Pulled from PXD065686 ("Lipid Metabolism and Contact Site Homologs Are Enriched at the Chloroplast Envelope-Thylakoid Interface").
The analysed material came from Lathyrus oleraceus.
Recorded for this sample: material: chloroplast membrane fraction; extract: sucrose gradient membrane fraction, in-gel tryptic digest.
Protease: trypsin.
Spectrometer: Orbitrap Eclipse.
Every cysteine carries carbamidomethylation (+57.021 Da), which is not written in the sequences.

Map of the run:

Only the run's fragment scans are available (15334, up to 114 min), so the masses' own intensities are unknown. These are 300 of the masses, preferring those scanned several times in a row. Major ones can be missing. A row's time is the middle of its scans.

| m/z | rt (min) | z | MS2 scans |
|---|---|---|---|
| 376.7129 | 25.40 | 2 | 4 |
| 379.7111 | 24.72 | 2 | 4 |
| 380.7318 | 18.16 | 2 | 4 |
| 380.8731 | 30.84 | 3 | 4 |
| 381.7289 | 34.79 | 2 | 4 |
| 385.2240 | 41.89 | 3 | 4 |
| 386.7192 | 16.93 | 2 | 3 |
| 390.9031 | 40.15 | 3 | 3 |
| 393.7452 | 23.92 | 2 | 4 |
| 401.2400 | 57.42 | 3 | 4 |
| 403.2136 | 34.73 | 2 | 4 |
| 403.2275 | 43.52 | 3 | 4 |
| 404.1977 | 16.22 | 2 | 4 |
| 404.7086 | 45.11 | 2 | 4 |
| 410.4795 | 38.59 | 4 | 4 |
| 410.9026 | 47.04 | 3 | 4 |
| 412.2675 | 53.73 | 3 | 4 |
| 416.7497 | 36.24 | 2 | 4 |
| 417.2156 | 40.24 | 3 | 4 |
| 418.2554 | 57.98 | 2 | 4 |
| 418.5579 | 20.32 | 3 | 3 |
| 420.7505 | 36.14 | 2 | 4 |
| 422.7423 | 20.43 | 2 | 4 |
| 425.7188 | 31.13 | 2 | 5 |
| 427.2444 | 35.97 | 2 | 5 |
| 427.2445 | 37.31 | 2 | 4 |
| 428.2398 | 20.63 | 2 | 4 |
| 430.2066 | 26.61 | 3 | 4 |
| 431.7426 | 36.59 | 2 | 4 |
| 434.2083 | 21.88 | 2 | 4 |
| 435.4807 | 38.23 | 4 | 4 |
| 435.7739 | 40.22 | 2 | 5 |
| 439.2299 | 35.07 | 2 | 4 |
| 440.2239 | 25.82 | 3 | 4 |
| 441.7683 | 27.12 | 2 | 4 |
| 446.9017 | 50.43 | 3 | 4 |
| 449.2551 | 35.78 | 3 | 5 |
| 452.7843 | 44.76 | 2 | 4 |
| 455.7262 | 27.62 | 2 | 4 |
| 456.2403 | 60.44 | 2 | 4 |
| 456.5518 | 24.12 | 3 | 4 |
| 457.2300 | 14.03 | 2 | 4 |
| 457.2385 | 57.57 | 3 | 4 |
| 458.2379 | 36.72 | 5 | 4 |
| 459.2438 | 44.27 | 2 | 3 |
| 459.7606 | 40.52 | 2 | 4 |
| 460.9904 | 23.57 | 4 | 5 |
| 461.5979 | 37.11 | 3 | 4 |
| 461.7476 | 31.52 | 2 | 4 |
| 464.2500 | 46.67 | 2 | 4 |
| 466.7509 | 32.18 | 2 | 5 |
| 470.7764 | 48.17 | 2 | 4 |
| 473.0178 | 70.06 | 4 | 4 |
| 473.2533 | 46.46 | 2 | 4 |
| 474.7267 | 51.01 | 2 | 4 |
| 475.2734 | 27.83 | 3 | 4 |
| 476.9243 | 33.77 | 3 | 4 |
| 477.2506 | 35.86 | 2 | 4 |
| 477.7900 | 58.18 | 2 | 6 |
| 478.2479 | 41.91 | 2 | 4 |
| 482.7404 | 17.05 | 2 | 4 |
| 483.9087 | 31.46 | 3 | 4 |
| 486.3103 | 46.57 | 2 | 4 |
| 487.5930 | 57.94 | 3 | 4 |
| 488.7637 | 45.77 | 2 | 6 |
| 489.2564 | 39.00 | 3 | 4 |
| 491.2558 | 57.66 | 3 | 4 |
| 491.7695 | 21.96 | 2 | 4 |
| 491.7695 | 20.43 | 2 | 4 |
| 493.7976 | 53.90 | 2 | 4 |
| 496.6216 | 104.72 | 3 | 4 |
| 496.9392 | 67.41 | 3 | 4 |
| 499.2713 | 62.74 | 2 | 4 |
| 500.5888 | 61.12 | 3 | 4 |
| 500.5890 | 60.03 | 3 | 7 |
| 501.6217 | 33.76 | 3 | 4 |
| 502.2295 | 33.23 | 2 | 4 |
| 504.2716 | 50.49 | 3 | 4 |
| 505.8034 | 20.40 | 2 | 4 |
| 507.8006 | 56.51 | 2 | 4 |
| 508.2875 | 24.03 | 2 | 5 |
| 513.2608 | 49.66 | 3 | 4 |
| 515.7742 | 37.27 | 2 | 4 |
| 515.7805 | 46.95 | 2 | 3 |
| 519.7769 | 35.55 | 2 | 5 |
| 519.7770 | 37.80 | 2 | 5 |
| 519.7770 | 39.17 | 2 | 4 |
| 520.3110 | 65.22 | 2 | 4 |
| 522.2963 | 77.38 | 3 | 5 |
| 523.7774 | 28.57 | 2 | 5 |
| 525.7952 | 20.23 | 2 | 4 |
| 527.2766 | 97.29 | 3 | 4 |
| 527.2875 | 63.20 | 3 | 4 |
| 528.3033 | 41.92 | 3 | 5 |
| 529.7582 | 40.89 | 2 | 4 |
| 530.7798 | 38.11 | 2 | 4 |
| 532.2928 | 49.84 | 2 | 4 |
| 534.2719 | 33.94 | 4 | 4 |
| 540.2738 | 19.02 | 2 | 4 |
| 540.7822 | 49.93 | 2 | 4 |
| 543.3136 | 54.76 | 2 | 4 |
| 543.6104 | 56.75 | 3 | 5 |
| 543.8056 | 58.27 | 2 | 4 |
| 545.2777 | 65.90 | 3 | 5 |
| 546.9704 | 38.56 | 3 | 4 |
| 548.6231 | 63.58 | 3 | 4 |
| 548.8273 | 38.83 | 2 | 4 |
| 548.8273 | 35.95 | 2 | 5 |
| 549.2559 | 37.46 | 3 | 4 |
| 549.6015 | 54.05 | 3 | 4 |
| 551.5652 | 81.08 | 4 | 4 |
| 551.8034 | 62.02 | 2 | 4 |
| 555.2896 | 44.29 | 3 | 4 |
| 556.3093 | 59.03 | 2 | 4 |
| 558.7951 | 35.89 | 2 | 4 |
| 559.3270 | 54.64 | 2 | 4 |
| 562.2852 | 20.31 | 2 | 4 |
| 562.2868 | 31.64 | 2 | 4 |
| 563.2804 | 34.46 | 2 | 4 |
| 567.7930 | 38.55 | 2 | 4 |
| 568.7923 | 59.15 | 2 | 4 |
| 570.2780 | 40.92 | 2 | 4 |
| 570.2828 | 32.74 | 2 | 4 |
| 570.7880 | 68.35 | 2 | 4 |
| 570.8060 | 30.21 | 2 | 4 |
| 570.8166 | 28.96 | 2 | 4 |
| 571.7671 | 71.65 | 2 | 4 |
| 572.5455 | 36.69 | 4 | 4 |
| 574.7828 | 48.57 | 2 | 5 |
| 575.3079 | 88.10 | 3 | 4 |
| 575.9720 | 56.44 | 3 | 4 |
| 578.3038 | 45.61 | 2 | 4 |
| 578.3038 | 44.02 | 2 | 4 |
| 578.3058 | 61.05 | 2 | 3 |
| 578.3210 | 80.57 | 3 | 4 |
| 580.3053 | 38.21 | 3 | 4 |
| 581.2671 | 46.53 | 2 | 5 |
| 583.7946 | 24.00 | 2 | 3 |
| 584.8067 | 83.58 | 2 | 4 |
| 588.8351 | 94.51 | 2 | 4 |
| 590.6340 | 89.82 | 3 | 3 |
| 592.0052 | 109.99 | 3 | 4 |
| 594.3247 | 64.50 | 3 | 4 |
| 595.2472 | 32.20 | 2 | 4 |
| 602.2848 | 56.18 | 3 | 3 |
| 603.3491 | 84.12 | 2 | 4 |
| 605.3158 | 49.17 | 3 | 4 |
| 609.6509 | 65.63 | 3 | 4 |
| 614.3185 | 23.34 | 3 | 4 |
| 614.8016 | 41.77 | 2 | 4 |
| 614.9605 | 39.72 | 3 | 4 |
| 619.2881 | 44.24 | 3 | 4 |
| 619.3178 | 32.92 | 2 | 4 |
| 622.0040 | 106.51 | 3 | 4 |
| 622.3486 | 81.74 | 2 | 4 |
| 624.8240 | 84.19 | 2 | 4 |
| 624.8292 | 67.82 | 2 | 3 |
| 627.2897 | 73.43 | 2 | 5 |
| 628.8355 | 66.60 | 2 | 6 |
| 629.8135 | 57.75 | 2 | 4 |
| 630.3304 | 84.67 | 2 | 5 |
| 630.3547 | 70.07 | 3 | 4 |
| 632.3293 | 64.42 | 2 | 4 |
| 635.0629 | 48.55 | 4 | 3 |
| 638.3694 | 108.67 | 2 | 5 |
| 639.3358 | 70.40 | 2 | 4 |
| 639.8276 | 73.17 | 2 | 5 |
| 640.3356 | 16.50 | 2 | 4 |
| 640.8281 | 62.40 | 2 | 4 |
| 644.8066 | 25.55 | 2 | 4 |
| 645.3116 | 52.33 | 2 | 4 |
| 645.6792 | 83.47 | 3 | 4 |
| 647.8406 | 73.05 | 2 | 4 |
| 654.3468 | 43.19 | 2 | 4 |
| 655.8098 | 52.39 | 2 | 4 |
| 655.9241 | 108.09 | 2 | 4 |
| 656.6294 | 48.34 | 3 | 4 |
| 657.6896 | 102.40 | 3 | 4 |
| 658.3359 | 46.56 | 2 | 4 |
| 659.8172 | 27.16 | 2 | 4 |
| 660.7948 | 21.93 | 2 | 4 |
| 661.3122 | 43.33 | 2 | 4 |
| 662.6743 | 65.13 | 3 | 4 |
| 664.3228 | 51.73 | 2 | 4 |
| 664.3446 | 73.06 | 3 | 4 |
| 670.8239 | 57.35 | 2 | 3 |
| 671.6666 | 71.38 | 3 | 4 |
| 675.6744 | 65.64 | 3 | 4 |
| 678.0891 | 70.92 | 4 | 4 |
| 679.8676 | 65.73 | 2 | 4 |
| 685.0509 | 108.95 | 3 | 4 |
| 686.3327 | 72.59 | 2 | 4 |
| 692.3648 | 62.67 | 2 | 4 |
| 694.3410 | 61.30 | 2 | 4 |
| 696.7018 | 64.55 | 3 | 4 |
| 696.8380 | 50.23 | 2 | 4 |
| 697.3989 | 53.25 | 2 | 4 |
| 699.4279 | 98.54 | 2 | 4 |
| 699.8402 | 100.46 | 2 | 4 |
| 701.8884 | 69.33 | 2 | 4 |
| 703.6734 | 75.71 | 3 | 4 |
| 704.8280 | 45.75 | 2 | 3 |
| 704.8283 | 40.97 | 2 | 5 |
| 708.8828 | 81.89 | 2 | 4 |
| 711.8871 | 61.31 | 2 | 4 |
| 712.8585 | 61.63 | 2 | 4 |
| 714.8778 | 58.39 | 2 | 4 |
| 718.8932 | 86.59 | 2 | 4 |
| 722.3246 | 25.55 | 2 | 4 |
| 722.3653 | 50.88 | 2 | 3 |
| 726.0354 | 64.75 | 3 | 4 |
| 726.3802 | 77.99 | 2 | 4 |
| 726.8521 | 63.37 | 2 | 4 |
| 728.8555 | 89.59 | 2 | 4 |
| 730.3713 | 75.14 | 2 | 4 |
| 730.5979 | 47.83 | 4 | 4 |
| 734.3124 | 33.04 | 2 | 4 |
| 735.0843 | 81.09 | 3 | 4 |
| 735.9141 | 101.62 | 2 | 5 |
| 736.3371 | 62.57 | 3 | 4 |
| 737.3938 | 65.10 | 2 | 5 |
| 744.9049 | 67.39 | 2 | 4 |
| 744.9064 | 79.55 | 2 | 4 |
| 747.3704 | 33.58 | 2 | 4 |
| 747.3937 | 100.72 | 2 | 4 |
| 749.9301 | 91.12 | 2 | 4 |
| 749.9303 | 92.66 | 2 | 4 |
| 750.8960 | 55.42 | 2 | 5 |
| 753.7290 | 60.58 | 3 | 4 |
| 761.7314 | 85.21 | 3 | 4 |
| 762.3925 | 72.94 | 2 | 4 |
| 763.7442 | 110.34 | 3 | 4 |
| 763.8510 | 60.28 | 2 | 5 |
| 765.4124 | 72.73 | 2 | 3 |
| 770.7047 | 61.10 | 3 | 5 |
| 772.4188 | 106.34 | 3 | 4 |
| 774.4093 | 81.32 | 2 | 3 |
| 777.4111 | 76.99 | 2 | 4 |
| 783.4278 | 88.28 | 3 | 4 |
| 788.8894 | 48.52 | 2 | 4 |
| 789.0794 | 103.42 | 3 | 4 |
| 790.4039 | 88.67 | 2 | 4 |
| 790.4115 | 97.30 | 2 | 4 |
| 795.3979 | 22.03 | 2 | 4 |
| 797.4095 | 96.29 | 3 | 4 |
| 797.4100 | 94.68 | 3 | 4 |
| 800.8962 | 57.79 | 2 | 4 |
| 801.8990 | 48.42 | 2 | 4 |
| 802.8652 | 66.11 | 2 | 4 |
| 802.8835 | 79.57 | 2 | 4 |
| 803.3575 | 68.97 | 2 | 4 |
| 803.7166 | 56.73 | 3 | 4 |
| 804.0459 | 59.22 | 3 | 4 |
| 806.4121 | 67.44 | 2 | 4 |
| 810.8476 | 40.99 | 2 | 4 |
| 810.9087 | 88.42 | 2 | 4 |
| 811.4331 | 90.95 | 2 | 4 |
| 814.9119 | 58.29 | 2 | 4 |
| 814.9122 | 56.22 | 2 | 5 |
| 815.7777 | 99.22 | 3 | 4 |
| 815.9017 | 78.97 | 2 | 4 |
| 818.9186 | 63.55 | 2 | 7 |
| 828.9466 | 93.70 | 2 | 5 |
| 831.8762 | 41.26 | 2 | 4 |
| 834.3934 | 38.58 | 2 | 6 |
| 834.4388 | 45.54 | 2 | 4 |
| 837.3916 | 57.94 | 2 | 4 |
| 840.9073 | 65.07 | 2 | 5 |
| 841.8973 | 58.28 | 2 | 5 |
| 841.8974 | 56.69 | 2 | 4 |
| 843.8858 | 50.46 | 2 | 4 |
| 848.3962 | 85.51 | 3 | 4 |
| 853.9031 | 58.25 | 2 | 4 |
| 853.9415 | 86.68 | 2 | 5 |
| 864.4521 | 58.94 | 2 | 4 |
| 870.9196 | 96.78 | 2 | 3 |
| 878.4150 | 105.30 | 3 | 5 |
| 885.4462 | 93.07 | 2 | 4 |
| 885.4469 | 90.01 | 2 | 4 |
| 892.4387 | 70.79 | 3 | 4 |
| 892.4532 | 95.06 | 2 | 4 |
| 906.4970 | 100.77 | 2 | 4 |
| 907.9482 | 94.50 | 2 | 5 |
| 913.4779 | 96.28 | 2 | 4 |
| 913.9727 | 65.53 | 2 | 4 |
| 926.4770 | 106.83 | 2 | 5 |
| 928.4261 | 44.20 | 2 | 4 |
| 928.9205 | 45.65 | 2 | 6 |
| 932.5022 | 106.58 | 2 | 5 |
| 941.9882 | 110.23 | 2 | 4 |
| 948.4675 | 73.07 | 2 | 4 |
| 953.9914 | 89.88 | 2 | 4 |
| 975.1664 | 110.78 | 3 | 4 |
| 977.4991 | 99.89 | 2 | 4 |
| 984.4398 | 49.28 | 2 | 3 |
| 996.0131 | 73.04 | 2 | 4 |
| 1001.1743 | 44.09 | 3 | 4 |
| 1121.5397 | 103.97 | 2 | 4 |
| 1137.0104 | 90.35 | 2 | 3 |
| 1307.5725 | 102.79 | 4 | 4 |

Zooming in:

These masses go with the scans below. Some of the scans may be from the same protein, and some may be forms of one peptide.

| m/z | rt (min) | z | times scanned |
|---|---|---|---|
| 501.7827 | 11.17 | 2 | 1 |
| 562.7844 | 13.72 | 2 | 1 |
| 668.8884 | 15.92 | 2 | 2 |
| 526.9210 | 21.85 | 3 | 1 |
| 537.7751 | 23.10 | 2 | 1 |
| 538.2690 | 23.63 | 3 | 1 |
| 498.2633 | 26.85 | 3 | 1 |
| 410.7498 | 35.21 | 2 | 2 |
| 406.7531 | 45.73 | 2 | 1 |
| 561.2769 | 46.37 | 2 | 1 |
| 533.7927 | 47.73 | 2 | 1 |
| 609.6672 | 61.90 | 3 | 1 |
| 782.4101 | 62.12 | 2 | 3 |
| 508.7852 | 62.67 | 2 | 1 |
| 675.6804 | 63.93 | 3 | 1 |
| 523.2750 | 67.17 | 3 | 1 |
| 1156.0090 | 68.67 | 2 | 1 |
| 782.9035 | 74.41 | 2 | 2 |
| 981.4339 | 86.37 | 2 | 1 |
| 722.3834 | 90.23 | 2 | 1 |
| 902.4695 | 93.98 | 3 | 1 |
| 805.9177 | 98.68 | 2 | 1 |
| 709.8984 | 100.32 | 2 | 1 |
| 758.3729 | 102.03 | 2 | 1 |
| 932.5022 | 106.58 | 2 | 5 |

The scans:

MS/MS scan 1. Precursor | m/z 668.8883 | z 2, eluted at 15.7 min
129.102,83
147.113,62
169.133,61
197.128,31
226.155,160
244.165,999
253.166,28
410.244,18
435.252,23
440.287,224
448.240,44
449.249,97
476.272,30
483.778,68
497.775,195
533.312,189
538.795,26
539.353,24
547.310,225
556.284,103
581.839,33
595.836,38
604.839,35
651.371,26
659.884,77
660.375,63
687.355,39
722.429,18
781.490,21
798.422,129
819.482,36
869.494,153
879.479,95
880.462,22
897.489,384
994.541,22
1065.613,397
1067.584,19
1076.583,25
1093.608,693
Ions assigned:
| m/z | ion |
|---|---|
| 147.113 | y1 |
| 244.165 | y2 |
| 440.287 | y4 |
| 539.353 | y5 |
| 781.490 | y7 |
| 1067.584 | y10 |
| 556.284 | b5 |
| 798.422 | b7 |
| 897.489 | b8 |
| 449.249 | b8^2 |
| 994.541 | b9 |
| 497.775 | b9^2 |
| 1093.608 | b10 |
| 547.310 | b10^2 |
| 595.836 | b11^2 |
| 129.102 | y1-H2O |
| 226.155 | y2-H2O |
| 253.166 | b2-NH3 |
| 879.479 | b8-H2O |
| 880.462 | b8-NH3 |
| 1076.583 | b10-NH3 |
| 538.795 | b10-NH3^2 |
| 869.494 | a8 |
| 1065.613 | a10 |
| 659.884 | parent-H2O^2 |
| 660.375 | parent-NH3^2 |
| 169.133 | int(VP-CO) |
| 197.128 | int(VP) |
Interpretation: LRGNN(deam)NKVPVPK
ID confidence: probable
Alternative assignments: LRGN(deam)NNKVPVPK [outside chance]
Source protein: Uncharacterized protein (KIW84_024496, A0A9D5B7S8)

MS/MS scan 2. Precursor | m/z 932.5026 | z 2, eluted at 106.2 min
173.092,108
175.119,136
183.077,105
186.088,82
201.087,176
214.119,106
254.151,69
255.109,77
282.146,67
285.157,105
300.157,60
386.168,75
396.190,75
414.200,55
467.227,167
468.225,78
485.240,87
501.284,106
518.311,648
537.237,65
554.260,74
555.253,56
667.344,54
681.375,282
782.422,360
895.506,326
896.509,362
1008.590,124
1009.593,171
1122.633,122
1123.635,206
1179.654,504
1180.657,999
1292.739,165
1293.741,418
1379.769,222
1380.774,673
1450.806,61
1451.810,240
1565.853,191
Ions assigned:
| m/z | ion |
|---|---|
| 175.119 | y1 |
| 518.311 | y4 |
| 681.375 | y5 |
| 782.422 | y6 |
| 895.506 | y7 |
| 1008.590 | y8 |
| 1122.633 | y9 |
| 1179.654 | y10 |
| 1292.739 | y11 |
| 1379.769 | y12 |
| 1450.806 | y13 |
| 201.087 | b2 |
| 300.157 | b3 |
| 414.200 | b4 |
| 485.240 | b5 |
| 501.284 | y4-NH3 |
| 183.077 | b2-H2O |
| 282.146 | b3-H2O |
| 396.190 | b4-H2O |
| 467.227 | b5-H2O |
| 554.260 | b6-H2O |
| 667.344 | b7-H2O |
| 173.092 | a2 |
| 186.088 | int(NA) |
| 214.119 | int(VN) |
| 285.157 | int(AVN) |
| 896.509 | y7 iso1 |
Interpretation: EAVNASLGNLLTYPFVR
ID confidence: secure
Alternative assignments: none in contention
Source protein: Carbonic anhydrase, chloroplastic (P17067)

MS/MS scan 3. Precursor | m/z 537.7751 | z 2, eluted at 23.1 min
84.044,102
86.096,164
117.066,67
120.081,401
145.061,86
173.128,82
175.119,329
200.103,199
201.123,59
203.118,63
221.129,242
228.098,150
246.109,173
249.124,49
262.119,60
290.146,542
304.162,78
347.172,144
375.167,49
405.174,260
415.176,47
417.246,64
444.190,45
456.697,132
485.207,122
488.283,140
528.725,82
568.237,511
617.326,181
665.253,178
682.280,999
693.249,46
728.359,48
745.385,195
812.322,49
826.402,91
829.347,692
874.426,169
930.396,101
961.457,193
Ions assigned:
| m/z | ion |
|---|---|
| 175.119 | y1 |
| 304.162 | y2 |
| 417.246 | y3 |
| 488.283 | y4 |
| 617.326 | y5 |
| 745.385 | y6 |
| 874.426 | y7 |
| 961.457 | y8 |
| 201.123 | b2 |
| 728.359 | y6-NH3 |
| 173.128 | a2 |
| 84.044 | imm E-H2O |
| 86.096 | imm L/I |
Interpretation: LSEQEAIER
ID confidence: secure
Alternative assignments: none in contention
Source protein: Protein ACTIVITY OF BC1 COMPLEX KINASE 3 (KIW84_034991, A0A9D4Y2G7)

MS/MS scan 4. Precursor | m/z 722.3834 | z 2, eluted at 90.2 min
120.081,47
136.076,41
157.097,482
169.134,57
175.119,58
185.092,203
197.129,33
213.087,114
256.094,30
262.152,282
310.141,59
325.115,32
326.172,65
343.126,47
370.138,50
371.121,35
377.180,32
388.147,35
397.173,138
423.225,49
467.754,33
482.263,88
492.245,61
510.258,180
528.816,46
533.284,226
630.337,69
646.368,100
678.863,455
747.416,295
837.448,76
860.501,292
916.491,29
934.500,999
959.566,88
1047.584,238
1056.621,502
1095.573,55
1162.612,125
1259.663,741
Ions assigned:
| m/z | ion |
|---|---|
| 175.119 | y1 |
| 533.284 | y4 |
| 646.368 | y5 |
| 747.416 | y6 |
| 860.501 | y7 |
| 959.566 | y8 |
| 1056.621 | y9 |
| 528.816 | y9^2 |
| 388.147 | b4 |
| 256.094 | b3-H2O |
| 370.138 | b4-H2O |
| 371.121 | b4-NH3 |
| 120.081 | imm F |
Interpretation: N(deam)GTNPVLTLPFNR
ID confidence: probable
Alternative assignments: none in contention
Source protein: Protein ACTIVITY OF BC1 COMPLEX KINASE 3 (KIW84_034991, A0A9D4Y2G7)
Further peaks fit a co-eluting peptide: SPPDLPSFLLDSR [z=2] - b2 185.092, y2 262.152, y3 377.180, b4 397.173, b5 510.258, y7 837.448, y8 934.500, y9 1047.584, y10 1162.612, y11 1259.663

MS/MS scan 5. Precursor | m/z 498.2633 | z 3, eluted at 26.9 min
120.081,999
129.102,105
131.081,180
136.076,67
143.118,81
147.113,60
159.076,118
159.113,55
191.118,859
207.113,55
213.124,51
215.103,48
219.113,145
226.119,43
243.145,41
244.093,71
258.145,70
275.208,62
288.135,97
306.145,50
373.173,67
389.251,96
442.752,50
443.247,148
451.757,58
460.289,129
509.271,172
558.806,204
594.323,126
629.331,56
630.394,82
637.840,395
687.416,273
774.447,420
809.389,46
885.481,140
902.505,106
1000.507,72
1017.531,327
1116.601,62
Ions assigned:
| m/z | ion |
|---|---|
| 147.113 | y1 |
| 275.208 | y2 |
| 389.251 | y3 |
| 460.289 | y4 |
| 630.394 | y6 |
| 687.416 | y7 |
| 774.447 | y8 |
| 902.505 | y9 |
| 451.757 | y9^2 |
| 1017.531 | y10 |
| 509.271 | y10^2 |
| 1116.601 | y11 |
| 558.806 | y11^2 |
| 594.323 | y12^2 |
| 637.840 | y13^2 |
| 219.113 | b2 |
| 306.145 | b3 |
| 129.102 | y1-H2O |
| 885.481 | y9-NH3 |
| 442.752 | y9-H2O^2 |
| 443.247 | y9-NH3^2 |
| 1000.507 | y10-NH3 |
| 629.331 | y13-NH3^2 |
| 288.135 | b3-H2O |
| 191.118 | a2 |
| 131.081 | int(SA-CO) |
| 159.076 | int(SA) |
| 215.103 | int(VD) |
| 243.145 | int(NK) |
| 244.093 | int(DQ) |
| 258.145 | int(SAV) |
| 373.173 | int(SAVD) |
| 120.081 | imm F |
Interpretation: AFSAVDQSGGLANKK
ID confidence: secure
Alternative assignments: none in contention
Source protein: Rhodanese domain-containing protein (KIW84_052980, A0A9D4WRC5)

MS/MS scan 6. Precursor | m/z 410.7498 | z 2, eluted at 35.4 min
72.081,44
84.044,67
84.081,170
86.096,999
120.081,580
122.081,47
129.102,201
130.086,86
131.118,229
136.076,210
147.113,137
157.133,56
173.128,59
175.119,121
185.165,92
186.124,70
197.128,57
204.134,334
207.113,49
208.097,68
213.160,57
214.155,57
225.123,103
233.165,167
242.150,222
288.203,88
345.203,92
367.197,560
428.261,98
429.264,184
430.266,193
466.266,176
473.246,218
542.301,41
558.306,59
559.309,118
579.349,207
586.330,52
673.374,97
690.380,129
Ions assigned:
| m/z | ion |
|---|---|
| 147.113 | y1 |
| 204.134 | y2 |
| 367.197 | y3 |
| 466.266 | y4 |
| 579.349 | y5 |
| 242.150 | b2 |
| 129.102 | y1-H2O |
| 130.086 | y1-NH3 |
| 186.124 | y2-H2O |
| 690.380 | y6-NH3 |
| 225.123 | b2-NH3 |
| 214.155 | a2 |
| 185.165 | int(IV-CO) |
| 213.160 | int(IV) |
| 72.081 | imm V |
| 84.044 | imm Q-NH3 |
| 84.081 | imm K-NH3 |
| 86.096 | imm L/I |
| 136.076 | imm Y |
Interpretation: LQIVYGK
ID confidence: secure
Alternative assignments: none in contention
Source protein: Chalcone isomerase domain-containing protein (KIW84_032202, A0A9D4XV48)

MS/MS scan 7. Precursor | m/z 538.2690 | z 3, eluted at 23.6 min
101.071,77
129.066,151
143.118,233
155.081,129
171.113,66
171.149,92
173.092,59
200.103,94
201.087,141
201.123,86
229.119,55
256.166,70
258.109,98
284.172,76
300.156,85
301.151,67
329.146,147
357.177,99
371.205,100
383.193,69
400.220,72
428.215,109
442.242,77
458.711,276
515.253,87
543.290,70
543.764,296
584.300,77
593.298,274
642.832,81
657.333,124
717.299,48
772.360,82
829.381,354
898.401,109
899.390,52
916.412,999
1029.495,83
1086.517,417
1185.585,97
Ions assigned:
| m/z | ion |
|---|---|
| 284.172 | y2 |
| 371.205 | y3 |
| 442.242 | y4 |
| 543.290 | y5 |
| 657.333 | y6 |
| 772.360 | y7 |
| 829.381 | y8 |
| 916.412 | y9 |
| 458.711 | y9^2 |
| 1029.495 | y10 |
| 515.253 | y10^2 |
| 1086.517 | y11 |
| 543.764 | y11^2 |
| 1185.585 | y12 |
| 593.298 | y12^2 |
| 642.832 | y13^2 |
| 129.066 | b2 |
| 200.103 | b3 |
| 329.146 | b4 |
| 428.215 | b5 |
| 584.300 | b7 |
| 898.401 | y9-H2O |
| 899.390 | y9-NH3 |
| 101.071 | a2 |
| 301.151 | a4 |
| 400.220 | a5 |
| 143.118 | int(GI-CO) |
| 155.081 | int(TA-H2O) |
| 171.113 | int(GI) |
| 173.092 | int(TA) |
| 201.087 | int(AE) |
| 201.123 | int(IS) |
| 229.119 | int(EV) |
| 256.166 | int(VVG) |
| 258.109 | int(GAE) |
| 300.156 | int(AEV) |
| 357.177 | int(GAEV) |
Interpretation: AGAEVVGISGDNTASHK
ID confidence: secure
Alternative assignments: none in contention
Source protein: Peroxiredoxin Q, chloroplastic (KIW84_040684, A0A9D5AKE0)

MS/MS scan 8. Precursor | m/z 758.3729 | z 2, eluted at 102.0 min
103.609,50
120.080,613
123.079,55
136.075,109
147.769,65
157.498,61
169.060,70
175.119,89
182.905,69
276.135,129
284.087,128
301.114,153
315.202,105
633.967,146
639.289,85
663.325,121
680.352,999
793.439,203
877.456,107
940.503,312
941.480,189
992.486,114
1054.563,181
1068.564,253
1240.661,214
Ions assigned:
| m/z | ion |
|---|---|
| 175.119 | y1 |
| 680.352 | y6 |
| 793.439 | y7 |
| 940.503 | y8 |
| 1068.564 | y9 |
| 301.114 | b3 |
| 663.325 | y6-NH3 |
| 169.060 | b2-NH3 |
| 284.087 | b3-NH3 |
| 276.135 | int(FQ) |
| 120.080 | imm F |
Interpretation: GQDFQFIPFGFGR
ID confidence: secure
Alternative assignments: none in contention
Source protein: Cytochrome P450 71A1 (KIW84_041931, A0A9D4XEB0)

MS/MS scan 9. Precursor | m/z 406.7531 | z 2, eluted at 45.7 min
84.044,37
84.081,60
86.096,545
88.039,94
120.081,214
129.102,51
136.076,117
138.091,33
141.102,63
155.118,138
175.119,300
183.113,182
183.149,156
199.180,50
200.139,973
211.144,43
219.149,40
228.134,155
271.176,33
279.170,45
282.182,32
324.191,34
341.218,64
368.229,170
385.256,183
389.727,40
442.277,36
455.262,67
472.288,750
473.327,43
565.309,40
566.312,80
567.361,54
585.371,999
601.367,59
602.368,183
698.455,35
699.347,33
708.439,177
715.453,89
Ions assigned:
| m/z | ion |
|---|---|
| 175.119 | y1 |
| 385.256 | y3 |
| 472.288 | y4 |
| 585.371 | y5 |
| 698.455 | y6 |
| 228.134 | b2 |
| 341.218 | b3 |
| 271.176 | y2-NH3 |
| 368.229 | y3-NH3 |
| 455.262 | y4-NH3 |
| 567.361 | y5-H2O |
| 324.191 | b3-NH3 |
| 200.139 | a2 |
| 183.149 | int(PL-CO) |
| 211.144 | int(PL) |
| 86.096 | imm L/I |
Interpretation: NLISPLR
ID confidence: secure
Alternative assignments: none in contention
Source protein: Uncharacterized protein (KIW84_024496, A0A9D5B7S8)

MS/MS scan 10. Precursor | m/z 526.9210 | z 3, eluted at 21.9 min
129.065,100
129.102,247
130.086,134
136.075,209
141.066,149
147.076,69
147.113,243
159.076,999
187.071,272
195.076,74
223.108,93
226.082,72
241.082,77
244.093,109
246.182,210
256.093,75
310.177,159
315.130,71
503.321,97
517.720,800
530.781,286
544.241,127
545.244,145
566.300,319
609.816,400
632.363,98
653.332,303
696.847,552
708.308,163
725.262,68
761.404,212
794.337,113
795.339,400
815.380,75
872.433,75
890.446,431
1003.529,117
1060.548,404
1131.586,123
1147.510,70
Ions assigned:
| m/z | ion |
|---|---|
| 147.113 | y1 |
| 246.182 | y2 |
| 503.321 | y4 |
| 632.363 | y5 |
| 761.404 | y6 |
| 890.446 | y7 |
| 1003.529 | y8 |
| 1060.548 | y9 |
| 530.781 | y9^2 |
| 1131.586 | y10 |
| 566.300 | y10^2 |
| 609.816 | y11^2 |
| 653.332 | y12^2 |
| 696.847 | y13^2 |
| 187.071 | b2 |
| 129.102 | y1-H2O |
| 130.086 | y1-NH3 |
| 872.433 | y7-H2O |
| 256.093 | b3-H2O |
| 708.308 | b14-NH3^2 |
| 159.076 | a2 |
| 129.065 | int(AG) |
Interpretation: DASSSAGLEEEKEVK
ID confidence: secure
Alternative assignments: none in contention
Source protein: Fructokinase-like 2 (KIW84_023860, A0A9D4YIK8)

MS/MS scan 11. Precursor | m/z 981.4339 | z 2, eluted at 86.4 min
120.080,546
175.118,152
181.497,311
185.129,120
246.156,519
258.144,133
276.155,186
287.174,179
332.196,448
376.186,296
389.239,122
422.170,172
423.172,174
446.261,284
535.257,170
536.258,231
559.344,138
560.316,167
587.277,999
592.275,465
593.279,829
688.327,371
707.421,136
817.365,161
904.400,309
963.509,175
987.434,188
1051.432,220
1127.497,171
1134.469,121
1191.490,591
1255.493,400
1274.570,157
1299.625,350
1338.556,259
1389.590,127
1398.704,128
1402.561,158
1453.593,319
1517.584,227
Ions assigned:
| m/z | ion |
|---|---|
| 175.118 | y1 |
| 246.156 | y2 |
| 587.277 | y5 |
| 688.327 | y6 |
| 817.365 | y7 |
| 904.400 | y8 |
| 1051.432 | y9 |
| 1255.493 | y11 |
| 1402.561 | y12 |
| 1517.584 | y13 |
| 185.129 | b2 |
| 332.196 | b3 |
| 987.434 | y9-CH4SO |
| 1134.469 | y10-CH4SO |
| 1191.490 | y11-CH4SO |
| 1338.556 | y12-CH4SO |
| 1453.593 | y13-CH4SO |
| 1127.497 | b10-H2O |
| 376.186 | int(FLD) |
| 120.080 | imm F |
Interpretation: LAFLDFGM(ox)M(ox)SETPEDAR
ID confidence: secure
Alternative assignments: none in contention
Source protein: Protein ACTIVITY OF BC1 COMPLEX KINASE 3 (KIW84_034991, A0A9D4Y2G7)

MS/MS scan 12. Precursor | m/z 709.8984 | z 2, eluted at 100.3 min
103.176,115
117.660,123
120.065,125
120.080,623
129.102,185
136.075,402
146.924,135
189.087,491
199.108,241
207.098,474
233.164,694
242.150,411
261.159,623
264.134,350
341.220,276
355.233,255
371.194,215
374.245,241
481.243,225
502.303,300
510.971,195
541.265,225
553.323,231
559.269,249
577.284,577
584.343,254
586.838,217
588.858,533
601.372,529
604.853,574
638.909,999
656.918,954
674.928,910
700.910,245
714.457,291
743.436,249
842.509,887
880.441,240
Ions assigned:
| m/z | ion |
|---|---|
| 120.065 | y1 |
| 207.098 | y2 |
| 577.284 | y6 |
| 261.159 | b2 |
| 374.245 | b3 |
| 502.303 | b4 |
| 601.372 | b5 |
| 714.457 | b6 |
| 842.509 | b8 |
| 189.087 | y2-H2O |
| 559.269 | y6-H2O |
| 584.343 | b5-NH3 |
| 233.164 | a2 |
| 199.108 | int(PT) |
| 242.150 | int(LQ) |
| 341.220 | int(LQV) |
| 355.233 | int(LLQ) |
| 371.194 | int(APTT) |
| 120.080 | imm F |
Interpretation: FLLQVLGAPTTAST
ID confidence: secure
Alternative assignments: none in contention
Source protein: a variant or close relative of Protein ACTIVITY OF BC1 COMPLEX KINASE 3 (KIW84_034991, A0A9D4Y2G7)

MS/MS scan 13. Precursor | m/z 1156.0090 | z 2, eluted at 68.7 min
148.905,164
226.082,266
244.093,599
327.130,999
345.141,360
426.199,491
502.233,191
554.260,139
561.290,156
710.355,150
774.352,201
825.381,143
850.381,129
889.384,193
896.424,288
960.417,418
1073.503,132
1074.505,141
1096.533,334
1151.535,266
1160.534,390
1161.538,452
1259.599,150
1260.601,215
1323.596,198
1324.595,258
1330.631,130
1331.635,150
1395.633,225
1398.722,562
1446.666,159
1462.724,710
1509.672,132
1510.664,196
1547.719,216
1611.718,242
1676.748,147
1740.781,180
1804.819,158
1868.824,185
Ions assigned:
| m/z | ion |
|---|---|
| 774.352 | y6 |
| 889.384 | y7 |
| 960.417 | y8 |
| 1073.503 | y9 |
| 1160.534 | y10 |
| 1323.596 | y11 |
| 1509.672 | y13 |
| 244.093 | b2 |
| 345.141 | b3 |
| 710.355 | y6-CH4SO |
| 825.381 | y7-CH4SO |
| 896.424 | y8-CH4SO |
| 1096.533 | y10-CH4SO |
| 1259.599 | y11-CH4SO |
| 1330.631 | y12-CH4SO |
| 226.082 | b2-H2O |
| 327.130 | b3-H2O |
| 426.199 | b4-H2O |
| 554.260 | b6-H2O |
| 1074.505 | y9 iso1 |
| 1161.538 | y10 iso1 |
| 1260.601 | y11-CH4SO iso1 |
| 1324.595 | y11 iso1 |
| 1331.635 | y12-CH4SO iso1 |
| 1510.664 | y13 iso1 |
Interpretation: NETVGAETDAYSIADM(ox)M(ox)AYVK
ID confidence: probable
Alternative assignments: none in contention
Source protein: ATP-dependent Clp protease proteolytic subunit (KIW84_065795, A0A9D5AAQ2)

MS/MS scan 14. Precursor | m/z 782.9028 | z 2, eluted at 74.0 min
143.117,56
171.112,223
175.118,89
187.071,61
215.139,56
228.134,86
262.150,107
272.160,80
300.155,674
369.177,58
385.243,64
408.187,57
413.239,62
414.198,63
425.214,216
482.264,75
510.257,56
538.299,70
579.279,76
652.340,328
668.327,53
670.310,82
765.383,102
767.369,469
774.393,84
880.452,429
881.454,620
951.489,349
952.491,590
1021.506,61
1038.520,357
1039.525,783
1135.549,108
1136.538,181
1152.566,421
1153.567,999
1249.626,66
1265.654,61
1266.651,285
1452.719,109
Ions assigned:
| m/z | ion |
|---|---|
| 175.118 | y1 |
| 262.150 | y2 |
| 425.214 | y3 |
| 538.299 | y4 |
| 652.340 | y5 |
| 767.369 | y6 |
| 880.452 | y7 |
| 951.489 | y8 |
| 1038.520 | y9 |
| 1152.566 | y10 |
| 1265.654 | y11 |
| 171.112 | b2 |
| 300.155 | b3 |
| 413.239 | b4 |
| 408.187 | y3-NH3 |
| 510.257 | b5-NH3 |
| 668.327 | b7-NH3 |
| 143.117 | a2 |
| 272.160 | a3 |
| 385.243 | a4 |
| 774.393 | parent-NH3^2 |
| 187.071 | int(GQ(deam)) |
| 228.134 | int(LN) |
| 414.198 | int(GQ(deam)LN) |
Interpretation: IGQ(deam)LNSAIDNIYSR
ID confidence: secure
Alternative assignments: none in contention
Source protein: Uncharacterized protein (KIW84_024496, A0A9D5B7S8)

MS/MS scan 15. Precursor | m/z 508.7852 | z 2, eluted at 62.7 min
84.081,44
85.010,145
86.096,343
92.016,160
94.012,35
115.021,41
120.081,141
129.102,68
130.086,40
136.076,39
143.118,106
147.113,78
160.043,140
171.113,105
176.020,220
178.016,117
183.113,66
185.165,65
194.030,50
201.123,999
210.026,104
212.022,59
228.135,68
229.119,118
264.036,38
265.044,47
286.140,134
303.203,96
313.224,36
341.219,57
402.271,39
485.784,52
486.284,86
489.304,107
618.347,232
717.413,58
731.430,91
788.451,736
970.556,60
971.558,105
Ions assigned:
| m/z | ion |
|---|---|
| 147.113 | y1 |
| 303.203 | y3 |
| 402.271 | y4 |
| 489.304 | y5 |
| 618.347 | y6 |
| 731.430 | y7 |
| 788.451 | y8 |
| 229.119 | b2 |
| 286.140 | b3 |
| 129.102 | y1-H2O |
| 130.086 | y1-NH3 |
| 201.123 | a2 |
| 143.118 | int(LG-CO) |
| 171.113 | int(LG) |
| 84.081 | imm K-NH3 |
| 86.096 | imm L/I |
Interpretation: DLGLESVGVK
ID confidence: secure
Alternative assignments: none in contention
Source protein: Glutathione reductase, chloroplastic/mitochondrial (GR, P27456)

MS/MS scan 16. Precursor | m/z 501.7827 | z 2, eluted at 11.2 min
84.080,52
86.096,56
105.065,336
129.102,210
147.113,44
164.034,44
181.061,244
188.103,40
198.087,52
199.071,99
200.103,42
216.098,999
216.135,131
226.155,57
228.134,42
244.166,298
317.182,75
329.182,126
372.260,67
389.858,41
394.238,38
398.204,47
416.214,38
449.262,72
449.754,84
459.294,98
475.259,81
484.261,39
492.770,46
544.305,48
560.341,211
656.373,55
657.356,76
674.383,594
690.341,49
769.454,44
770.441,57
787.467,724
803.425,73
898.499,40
Ions assigned:
| m/z | ion |
|---|---|
| 147.113 | y1 |
| 372.260 | y3 |
| 459.294 | y4 |
| 787.467 | y7 |
| 394.238 | y7^2 |
| 216.098 | b3 |
| 129.102 | y1-H2O |
| 769.454 | y7-H2O |
| 770.441 | y7-NH3 |
| 898.499 | y9-NH3 |
| 449.262 | y9-H2O^2 |
| 449.754 | y9-NH3^2 |
| 198.087 | b3-H2O |
| 398.204 | b5-NH3 |
| 188.103 | a3 |
| 200.103 | int(AGA) |
| 226.155 | int(PK) |
| 329.182 | int(AKE) |
| 416.214 | int(AKES) |
| 84.080 | imm K-NH3 |
Interpretation: SAGAKESPKK
ID confidence: favoured
Alternative assignments: SGAAKESPKK [outside chance]
Source protein: PGG domain-containing protein (KIW84_020838, A0A9D4YAQ2), if the peptide is right

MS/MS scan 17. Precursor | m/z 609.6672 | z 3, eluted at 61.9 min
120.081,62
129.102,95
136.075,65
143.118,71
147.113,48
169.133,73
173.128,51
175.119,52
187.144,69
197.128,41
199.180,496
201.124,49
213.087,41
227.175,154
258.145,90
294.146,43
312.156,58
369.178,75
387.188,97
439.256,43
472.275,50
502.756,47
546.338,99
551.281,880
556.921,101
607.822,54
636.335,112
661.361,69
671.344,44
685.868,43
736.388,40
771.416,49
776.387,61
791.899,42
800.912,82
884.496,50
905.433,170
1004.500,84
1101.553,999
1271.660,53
Ions assigned:
| m/z | ion |
|---|---|
| 175.119 | y1 |
| 546.338 | y5 |
| 661.361 | y6 |
| 776.387 | y7 |
| 905.433 | y8 |
| 1004.500 | y9 |
| 502.756 | y9^2 |
| 1101.553 | y10 |
| 551.281 | y10^2 |
| 607.822 | y11^2 |
| 1271.660 | y12 |
| 636.335 | y12^2 |
| 685.868 | y13^2 |
| 736.388 | y14^2 |
| 800.912 | y15^2 |
| 227.175 | b2 |
| 439.256 | b4-H2O |
| 199.180 | a2 |
| 169.133 | int(PV-CO) |
| 173.128 | int(TV-CO) |
| 197.128 | int(PV) |
| 201.124 | int(TV) |
| 258.145 | int(TVG) |
| 387.188 | int(ETVG) |
Interpretation: LIETVGIPVEDDKGSVR
ID confidence: secure
Alternative assignments: none in contention
Source protein: Radical SAM core domain-containing protein (KIW84_021343, A0A9D4Y8T8)

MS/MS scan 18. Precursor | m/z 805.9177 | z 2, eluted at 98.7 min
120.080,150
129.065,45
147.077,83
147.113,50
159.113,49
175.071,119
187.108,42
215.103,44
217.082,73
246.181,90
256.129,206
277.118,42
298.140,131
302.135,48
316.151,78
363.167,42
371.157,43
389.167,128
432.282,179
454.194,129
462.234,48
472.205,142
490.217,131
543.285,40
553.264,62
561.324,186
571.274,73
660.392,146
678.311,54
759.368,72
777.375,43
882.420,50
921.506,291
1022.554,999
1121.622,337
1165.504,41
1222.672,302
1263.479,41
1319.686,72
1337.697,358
Ions assigned:
| m/z | ion |
|---|---|
| 147.113 | y1 |
| 246.181 | y2 |
| 432.282 | y4 |
| 561.324 | y5 |
| 660.392 | y6 |
| 921.506 | y8 |
| 1022.554 | y9 |
| 1121.622 | y10 |
| 1222.672 | y11 |
| 1337.697 | y12 |
| 175.071 | b2 |
| 389.167 | b4 |
| 490.217 | b5 |
| 1319.686 | y12-H2O |
| 256.129 | b3-H2O |
| 371.157 | b4-H2O |
| 472.205 | b5-H2O |
| 571.274 | b6-H2O |
| 147.077 | a2 |
| 159.113 | int(SV-CO) |
| 187.108 | int(SV) |
| 215.103 | int(VD) |
| 217.082 | int(DT) |
| 298.140 | int(VDT-H2O) |
| 302.135 | int(SVD) |
| 316.151 | int(VDT) |
| 363.167 | int(TNF) |
| 462.234 | int(VTNF) |
| 120.080 | imm F |
Interpretation: SSVDTVTNFVESVVK
ID confidence: secure
Alternative assignments: none in contention
Source protein: Rhodanese domain-containing protein (KIW84_052980, A0A9D4WRC5)

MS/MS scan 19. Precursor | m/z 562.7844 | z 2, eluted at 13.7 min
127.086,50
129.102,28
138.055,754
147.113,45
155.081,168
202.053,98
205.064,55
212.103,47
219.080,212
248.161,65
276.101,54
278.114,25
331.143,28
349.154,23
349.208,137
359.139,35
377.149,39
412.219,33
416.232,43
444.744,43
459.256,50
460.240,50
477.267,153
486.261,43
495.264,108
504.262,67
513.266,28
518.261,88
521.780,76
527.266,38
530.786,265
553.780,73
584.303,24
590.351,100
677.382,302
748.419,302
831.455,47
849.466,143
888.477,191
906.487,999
Ions assigned:
| m/z | ion |
|---|---|
| 147.113 | y1 |
| 248.161 | y2 |
| 349.208 | y3 |
| 477.267 | y4 |
| 590.351 | y5 |
| 677.382 | y6 |
| 748.419 | y7 |
| 849.466 | y8 |
| 906.487 | y9 |
| 527.266 | y10^2 |
| 219.080 | b2 |
| 276.101 | b3 |
| 377.149 | b4 |
| 129.102 | y1-H2O |
| 459.256 | y4-H2O |
| 460.240 | y4-NH3 |
| 831.455 | y8-H2O |
| 416.232 | y8-H2O^2 |
| 888.477 | y9-H2O |
| 444.744 | y9-H2O^2 |
| 495.264 | y10-CH4SO^2 |
| 518.261 | y10-H2O^2 |
| 155.081 | b2-CH4SO |
| 212.103 | b3-CH4SO |
| 359.139 | b4-H2O |
| 584.303 | b7-CH4SO |
| 349.154 | a4 |
| 530.786 | parent-CH4SO^2 |
| 553.780 | parent-H2O^2 |
| 205.064 | int(M(ox)G) |
Interpretation: AM(ox)GTASIQTTK
ID confidence: secure
Alternative assignments: none in contention
Source protein: Transmembrane protein (KIW84_056748, A0A9D4WZ66)

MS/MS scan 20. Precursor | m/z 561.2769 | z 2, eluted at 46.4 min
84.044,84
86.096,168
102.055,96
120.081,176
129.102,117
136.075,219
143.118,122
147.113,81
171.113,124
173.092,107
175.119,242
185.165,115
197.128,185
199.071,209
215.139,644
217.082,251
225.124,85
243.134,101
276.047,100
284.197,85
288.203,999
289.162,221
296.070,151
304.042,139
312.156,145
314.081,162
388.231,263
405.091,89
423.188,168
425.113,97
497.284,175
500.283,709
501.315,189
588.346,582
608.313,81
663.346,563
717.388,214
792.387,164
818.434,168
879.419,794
Ions assigned:
| m/z | ion |
|---|---|
| 175.119 | y1 |
| 288.203 | y2 |
| 500.283 | y4 |
| 663.346 | y5 |
| 792.387 | y6 |
| 879.419 | y7 |
| 243.134 | b2 |
| 225.124 | b2-H2O |
| 312.156 | b3-H2O |
| 102.055 | a1 |
| 215.139 | a2 |
| 199.071 | int(SE-H2O) |
| 217.082 | int(SE) |
| 84.044 | imm E-H2O |
| 86.096 | imm L/I |
| 136.075 | imm Y |
Interpretation: ELSEYPDIR
ID confidence: secure
Alternative assignments: none in contention
Source protein: Protein CHLORORESPIRATORY REDUCTION 6 (KIW84_071343, A0A9D4ZVR4)

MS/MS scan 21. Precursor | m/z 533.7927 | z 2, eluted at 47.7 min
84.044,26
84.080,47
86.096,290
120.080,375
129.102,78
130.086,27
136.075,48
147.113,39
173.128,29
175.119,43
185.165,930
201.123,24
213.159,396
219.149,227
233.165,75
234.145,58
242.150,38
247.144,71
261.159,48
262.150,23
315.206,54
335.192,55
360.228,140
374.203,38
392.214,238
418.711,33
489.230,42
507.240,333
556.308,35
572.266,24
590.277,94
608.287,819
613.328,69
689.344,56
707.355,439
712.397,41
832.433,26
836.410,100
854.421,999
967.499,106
Ions assigned:
| m/z | ion |
|---|---|
| 147.113 | y1 |
| 234.145 | y2 |
| 335.192 | y3 |
| 392.214 | y4 |
| 507.240 | y5 |
| 608.287 | y6 |
| 707.355 | y7 |
| 854.421 | y8 |
| 967.499 | y9 |
| 213.159 | b2 |
| 360.228 | b3 |
| 129.102 | y1-H2O |
| 130.086 | y1-NH3 |
| 374.203 | y4-H2O |
| 489.230 | y5-H2O |
| 590.277 | y6-H2O |
| 689.344 | y7-H2O |
| 836.410 | y8-H2O |
| 418.711 | y8-H2O^2 |
| 185.165 | a2 |
| 173.128 | int(VT-CO) |
| 201.123 | int(VT) |
| 219.149 | int(FV-CO) |
| 233.165 | int(LF-CO) |
| 247.144 | int(FV) |
| 261.159 | int(LF) |
| 84.080 | imm K-NH3 |
| 86.096 | imm L/I |
| 120.080 | imm F |
Interpretation: VLFVTN(deam)GTSK
ID confidence: secure
Alternative assignments: none in contention
Source protein: Fructokinase-like 2 (KIW84_023860, A0A9D4YIK8)

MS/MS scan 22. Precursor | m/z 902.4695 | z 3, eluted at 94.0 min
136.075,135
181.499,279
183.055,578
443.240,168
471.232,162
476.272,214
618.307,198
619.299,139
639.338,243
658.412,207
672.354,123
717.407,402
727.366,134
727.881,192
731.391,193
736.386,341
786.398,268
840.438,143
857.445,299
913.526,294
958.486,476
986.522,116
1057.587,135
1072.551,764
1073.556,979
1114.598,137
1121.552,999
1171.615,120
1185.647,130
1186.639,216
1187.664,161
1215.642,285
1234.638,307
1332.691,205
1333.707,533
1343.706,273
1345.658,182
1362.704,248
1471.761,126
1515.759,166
Ions assigned:
| m/z | ion |
|---|---|
| 476.272 | y4 |
| 639.338 | y5 |
| 786.398 | y6 |
| 857.445 | y7 |
| 958.486 | y8 |
| 1121.552 | y9 |
| 1234.638 | y10 |
| 1362.704 | y11 |
| 717.407 | b6 |
| 913.526 | b8 |
| 1057.587 | b10 |
| 1114.598 | b11 |
| 1215.642 | b12 |
| 1343.706 | b13 |
| 672.354 | b13^2 |
| 1471.761 | b14 |
| 736.386 | b14^2 |
| 471.232 | y8-NH3^2 |
| 1345.658 | y11-NH3 |
| 727.881 | b14-NH3^2 |
| 136.075 | imm Y |
Interpretation: ATQFLRPVGSGTQQIYTAFYSLEK
ID confidence: secure
Alternative assignments: none in contention
Source protein: Rhodanese domain-containing protein (KIW84_052980, A0A9D4WRC5)

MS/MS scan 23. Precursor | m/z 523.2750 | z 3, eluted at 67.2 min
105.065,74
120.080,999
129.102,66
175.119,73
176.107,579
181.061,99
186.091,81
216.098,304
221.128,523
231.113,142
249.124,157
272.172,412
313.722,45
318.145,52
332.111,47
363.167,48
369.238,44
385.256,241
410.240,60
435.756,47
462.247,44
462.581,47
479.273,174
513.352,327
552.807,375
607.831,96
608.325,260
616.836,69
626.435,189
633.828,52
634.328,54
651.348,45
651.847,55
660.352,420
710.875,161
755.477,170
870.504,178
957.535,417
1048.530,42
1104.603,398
Ions assigned:
| m/z | ion |
|---|---|
| 175.119 | y1 |
| 272.172 | y2 |
| 385.256 | y3 |
| 513.352 | y4 |
| 626.435 | y5 |
| 313.722 | y5^2 |
| 755.477 | y6 |
| 870.504 | y7 |
| 435.756 | y7^2 |
| 957.535 | y8 |
| 479.273 | y8^2 |
| 1104.603 | y9 |
| 552.807 | y9^2 |
| 616.836 | y10^2 |
| 660.352 | y11^2 |
| 710.875 | y12^2 |
| 249.124 | b2 |
| 369.238 | y6-H2O^2 |
| 607.831 | y10-H2O^2 |
| 608.325 | y10-NH3^2 |
| 651.348 | y11-H2O^2 |
| 231.113 | b2-H2O |
| 318.145 | b3-H2O |
| 221.128 | a2 |
| 216.098 | int(SQ) |
| 332.111 | int(SDE) |
| 363.167 | int(SQF) |
| 120.080 | imm F |
| 651.847 | y11-H2O^2 iso1 |
Interpretation: FTSQFSDEIKIPR
ID confidence: secure
Alternative assignments: none in contention
Source protein: Chalcone isomerase domain-containing protein (KIW84_032202, A0A9D4XV48)

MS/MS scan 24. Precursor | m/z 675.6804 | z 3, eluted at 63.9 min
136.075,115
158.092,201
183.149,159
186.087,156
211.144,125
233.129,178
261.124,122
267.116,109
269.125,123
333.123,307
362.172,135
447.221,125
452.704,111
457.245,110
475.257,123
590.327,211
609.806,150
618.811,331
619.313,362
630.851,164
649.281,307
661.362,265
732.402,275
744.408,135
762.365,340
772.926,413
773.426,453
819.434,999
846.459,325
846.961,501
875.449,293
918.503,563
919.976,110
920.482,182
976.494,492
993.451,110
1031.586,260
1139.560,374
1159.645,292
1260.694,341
Ions assigned: none made
Interpretation: no peptide assigned
Some peaks fit a peptide that may have been co-isolated: NAM(ox)FGGAVTGALVSAASNNKK [z=3] - b2 186.087, b3 333.123, y5 590.327, y6 661.362, y7 732.402, y8 819.434, y9 918.503, b11 993.451, y10 1031.586, y12 1159.645, y13 1260.694

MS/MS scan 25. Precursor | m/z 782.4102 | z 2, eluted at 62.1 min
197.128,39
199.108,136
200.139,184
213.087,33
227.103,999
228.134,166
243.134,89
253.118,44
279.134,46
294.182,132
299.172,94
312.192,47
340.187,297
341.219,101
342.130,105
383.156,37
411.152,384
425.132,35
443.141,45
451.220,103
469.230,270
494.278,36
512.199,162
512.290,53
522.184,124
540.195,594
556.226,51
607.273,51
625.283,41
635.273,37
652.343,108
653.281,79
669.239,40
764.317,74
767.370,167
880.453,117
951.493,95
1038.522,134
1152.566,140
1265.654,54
Compared with scan 14, this peptide measures about 0.99 Da lighter. The peaks in common include that scan's y5, y6, y7, y8, y9, y10 and y11. Shifted by that mass: that scan's b3 to 299.172.
Ions assigned:
| m/z | ion |
|---|---|
| 652.343 | y5 |
| 767.370 | y6 |
| 880.453 | y7 |
| 951.493 | y8 |
| 1038.522 | y9 |
| 1152.566 | y10 |
| 1265.654 | y11 |
| 299.172 | b3 |
Interpretation: IGQLNSAIDNIYSR
ID confidence: secure
Alternative assignments: none in contention
Source protein: Uncharacterized protein (KIW84_024496, A0A9D5B7S8)

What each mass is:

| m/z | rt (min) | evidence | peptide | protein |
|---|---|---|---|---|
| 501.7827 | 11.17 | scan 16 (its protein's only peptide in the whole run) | SAGAKESPKK (uncertain) | PGG domain-containing protein (A0A9D4YAQ2), if the peptide is right (rests on one peptide) |
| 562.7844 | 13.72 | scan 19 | AM(ox)GTASIQTTK | Transmembrane protein (A0A9D4WZ66) |
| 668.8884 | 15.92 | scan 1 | LRGNN(deam)NKVPVPK (site uncertain) | Uncharacterized protein (A0A9D5B7S8) |
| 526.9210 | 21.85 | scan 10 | DASSSAGLEEEKEVK | Fructokinase-like 2 (A0A9D4YIK8) |
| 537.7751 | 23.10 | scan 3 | LSEQEAIER | Protein ACTIVITY OF BC1 COMPLEX KINASE 3 (A0A9D4Y2G7) |
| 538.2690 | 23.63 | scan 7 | AGAEVVGISGDNTASHK | Peroxiredoxin Q, chloroplastic (A0A9D5AKE0) |
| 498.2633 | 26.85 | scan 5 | AFSAVDQSGGLANKK | Rhodanese domain-containing protein (A0A9D4WRC5) |
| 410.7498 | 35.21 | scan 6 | LQIVYGK | Chalcone isomerase domain-containing protein (A0A9D4XV48) |
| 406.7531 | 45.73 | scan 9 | NLISPLR | Uncharacterized protein (A0A9D5B7S8) |
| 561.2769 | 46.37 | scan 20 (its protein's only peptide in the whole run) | ELSEYPDIR | Protein CHLORORESPIRATORY REDUCTION 6 (A0A9D4ZVR4) (rests on one peptide) |
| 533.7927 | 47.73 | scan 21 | VLFVTN(deam)GTSK | Fructokinase-like 2 (A0A9D4YIK8) |
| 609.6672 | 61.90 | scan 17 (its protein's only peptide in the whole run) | LIETVGIPVEDDKGSVR | Radical SAM core domain-containing protein (A0A9D4Y8T8) (rests on one peptide) |
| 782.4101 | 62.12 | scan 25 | IGQLNSAIDNIYSR | Uncharacterized protein (A0A9D5B7S8) |
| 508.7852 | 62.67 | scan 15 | DLGLESVGVK | GR |
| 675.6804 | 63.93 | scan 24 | unlabelled | - |
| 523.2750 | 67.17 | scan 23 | FTSQFSDEIKIPR | Chalcone isomerase domain-containing protein (A0A9D4XV48) |
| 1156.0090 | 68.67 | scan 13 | NETVGAETDAYSIADM(ox)M(ox)AYVK | ATP-dependent Clp protease proteolytic subunit (A0A9D5AAQ2) |
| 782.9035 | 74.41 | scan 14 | IGQ(deam)LNSAIDNIYSR | Uncharacterized protein (A0A9D5B7S8) |
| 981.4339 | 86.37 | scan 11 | LAFLDFGM(ox)M(ox)SETPEDAR | Protein ACTIVITY OF BC1 COMPLEX KINASE 3 (A0A9D4Y2G7) |
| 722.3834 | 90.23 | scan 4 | N(deam)GTNPVLTLPFNR | Protein ACTIVITY OF BC1 COMPLEX KINASE 3 (A0A9D4Y2G7) |
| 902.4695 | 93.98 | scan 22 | ATQFLRPVGSGTQQIYTAFYSLEK | Rhodanese domain-containing protein (A0A9D4WRC5) |
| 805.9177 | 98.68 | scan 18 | SSVDTVTNFVESVVK | Rhodanese domain-containing protein (A0A9D4WRC5) |
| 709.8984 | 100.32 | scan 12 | FLLQVLGAPTTAST | a variant or close relative of Protein ACTIVITY OF BC1 COMPLEX KINASE 3 (A0A9D4Y2G7) |
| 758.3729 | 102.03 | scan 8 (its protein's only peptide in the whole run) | GQDFQFIPFGFGR | Cytochrome P450 71A1 (A0A9D4XEB0) (rests on one peptide) |
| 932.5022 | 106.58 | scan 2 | EAVNASLGNLLTYPFVR | Carbonic anhydrase, chloroplastic (P17067) |

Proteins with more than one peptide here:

- Scans 1, 9, 14 and 25: 3 peptides of Uncharacterized protein (KIW84_024496, A0A9D5B7S8). These scans cover residues 49-55 and 138-163 of its 172 residues.
- Scans 3, 4, 11 and 12: 4 peptides of Protein ACTIVITY OF BC1 COMPLEX KINASE 3 (KIW84_034991, A0A9D4Y2G7) or of its close relatives.
- Scans 5, 18 and 22: 3 peptides of Rhodanese domain-containing protein (KIW84_052980, A0A9D4WRC5). These scans cover residues 168-182, 195-209 and 276-299 of its 618 residues.
- Scans 6 and 23: 2 peptides of Chalcone isomerase domain-containing protein (KIW84_032202, A0A9D4XV48). These scans cover residues 167-173 and 206-218 of its 281 residues.
- Scans 10 and 21: 2 peptides of Fructokinase-like 2 (KIW84_023860, A0A9D4YIK8). These scans cover residues 134-148 and 464-473 of its 590 residues.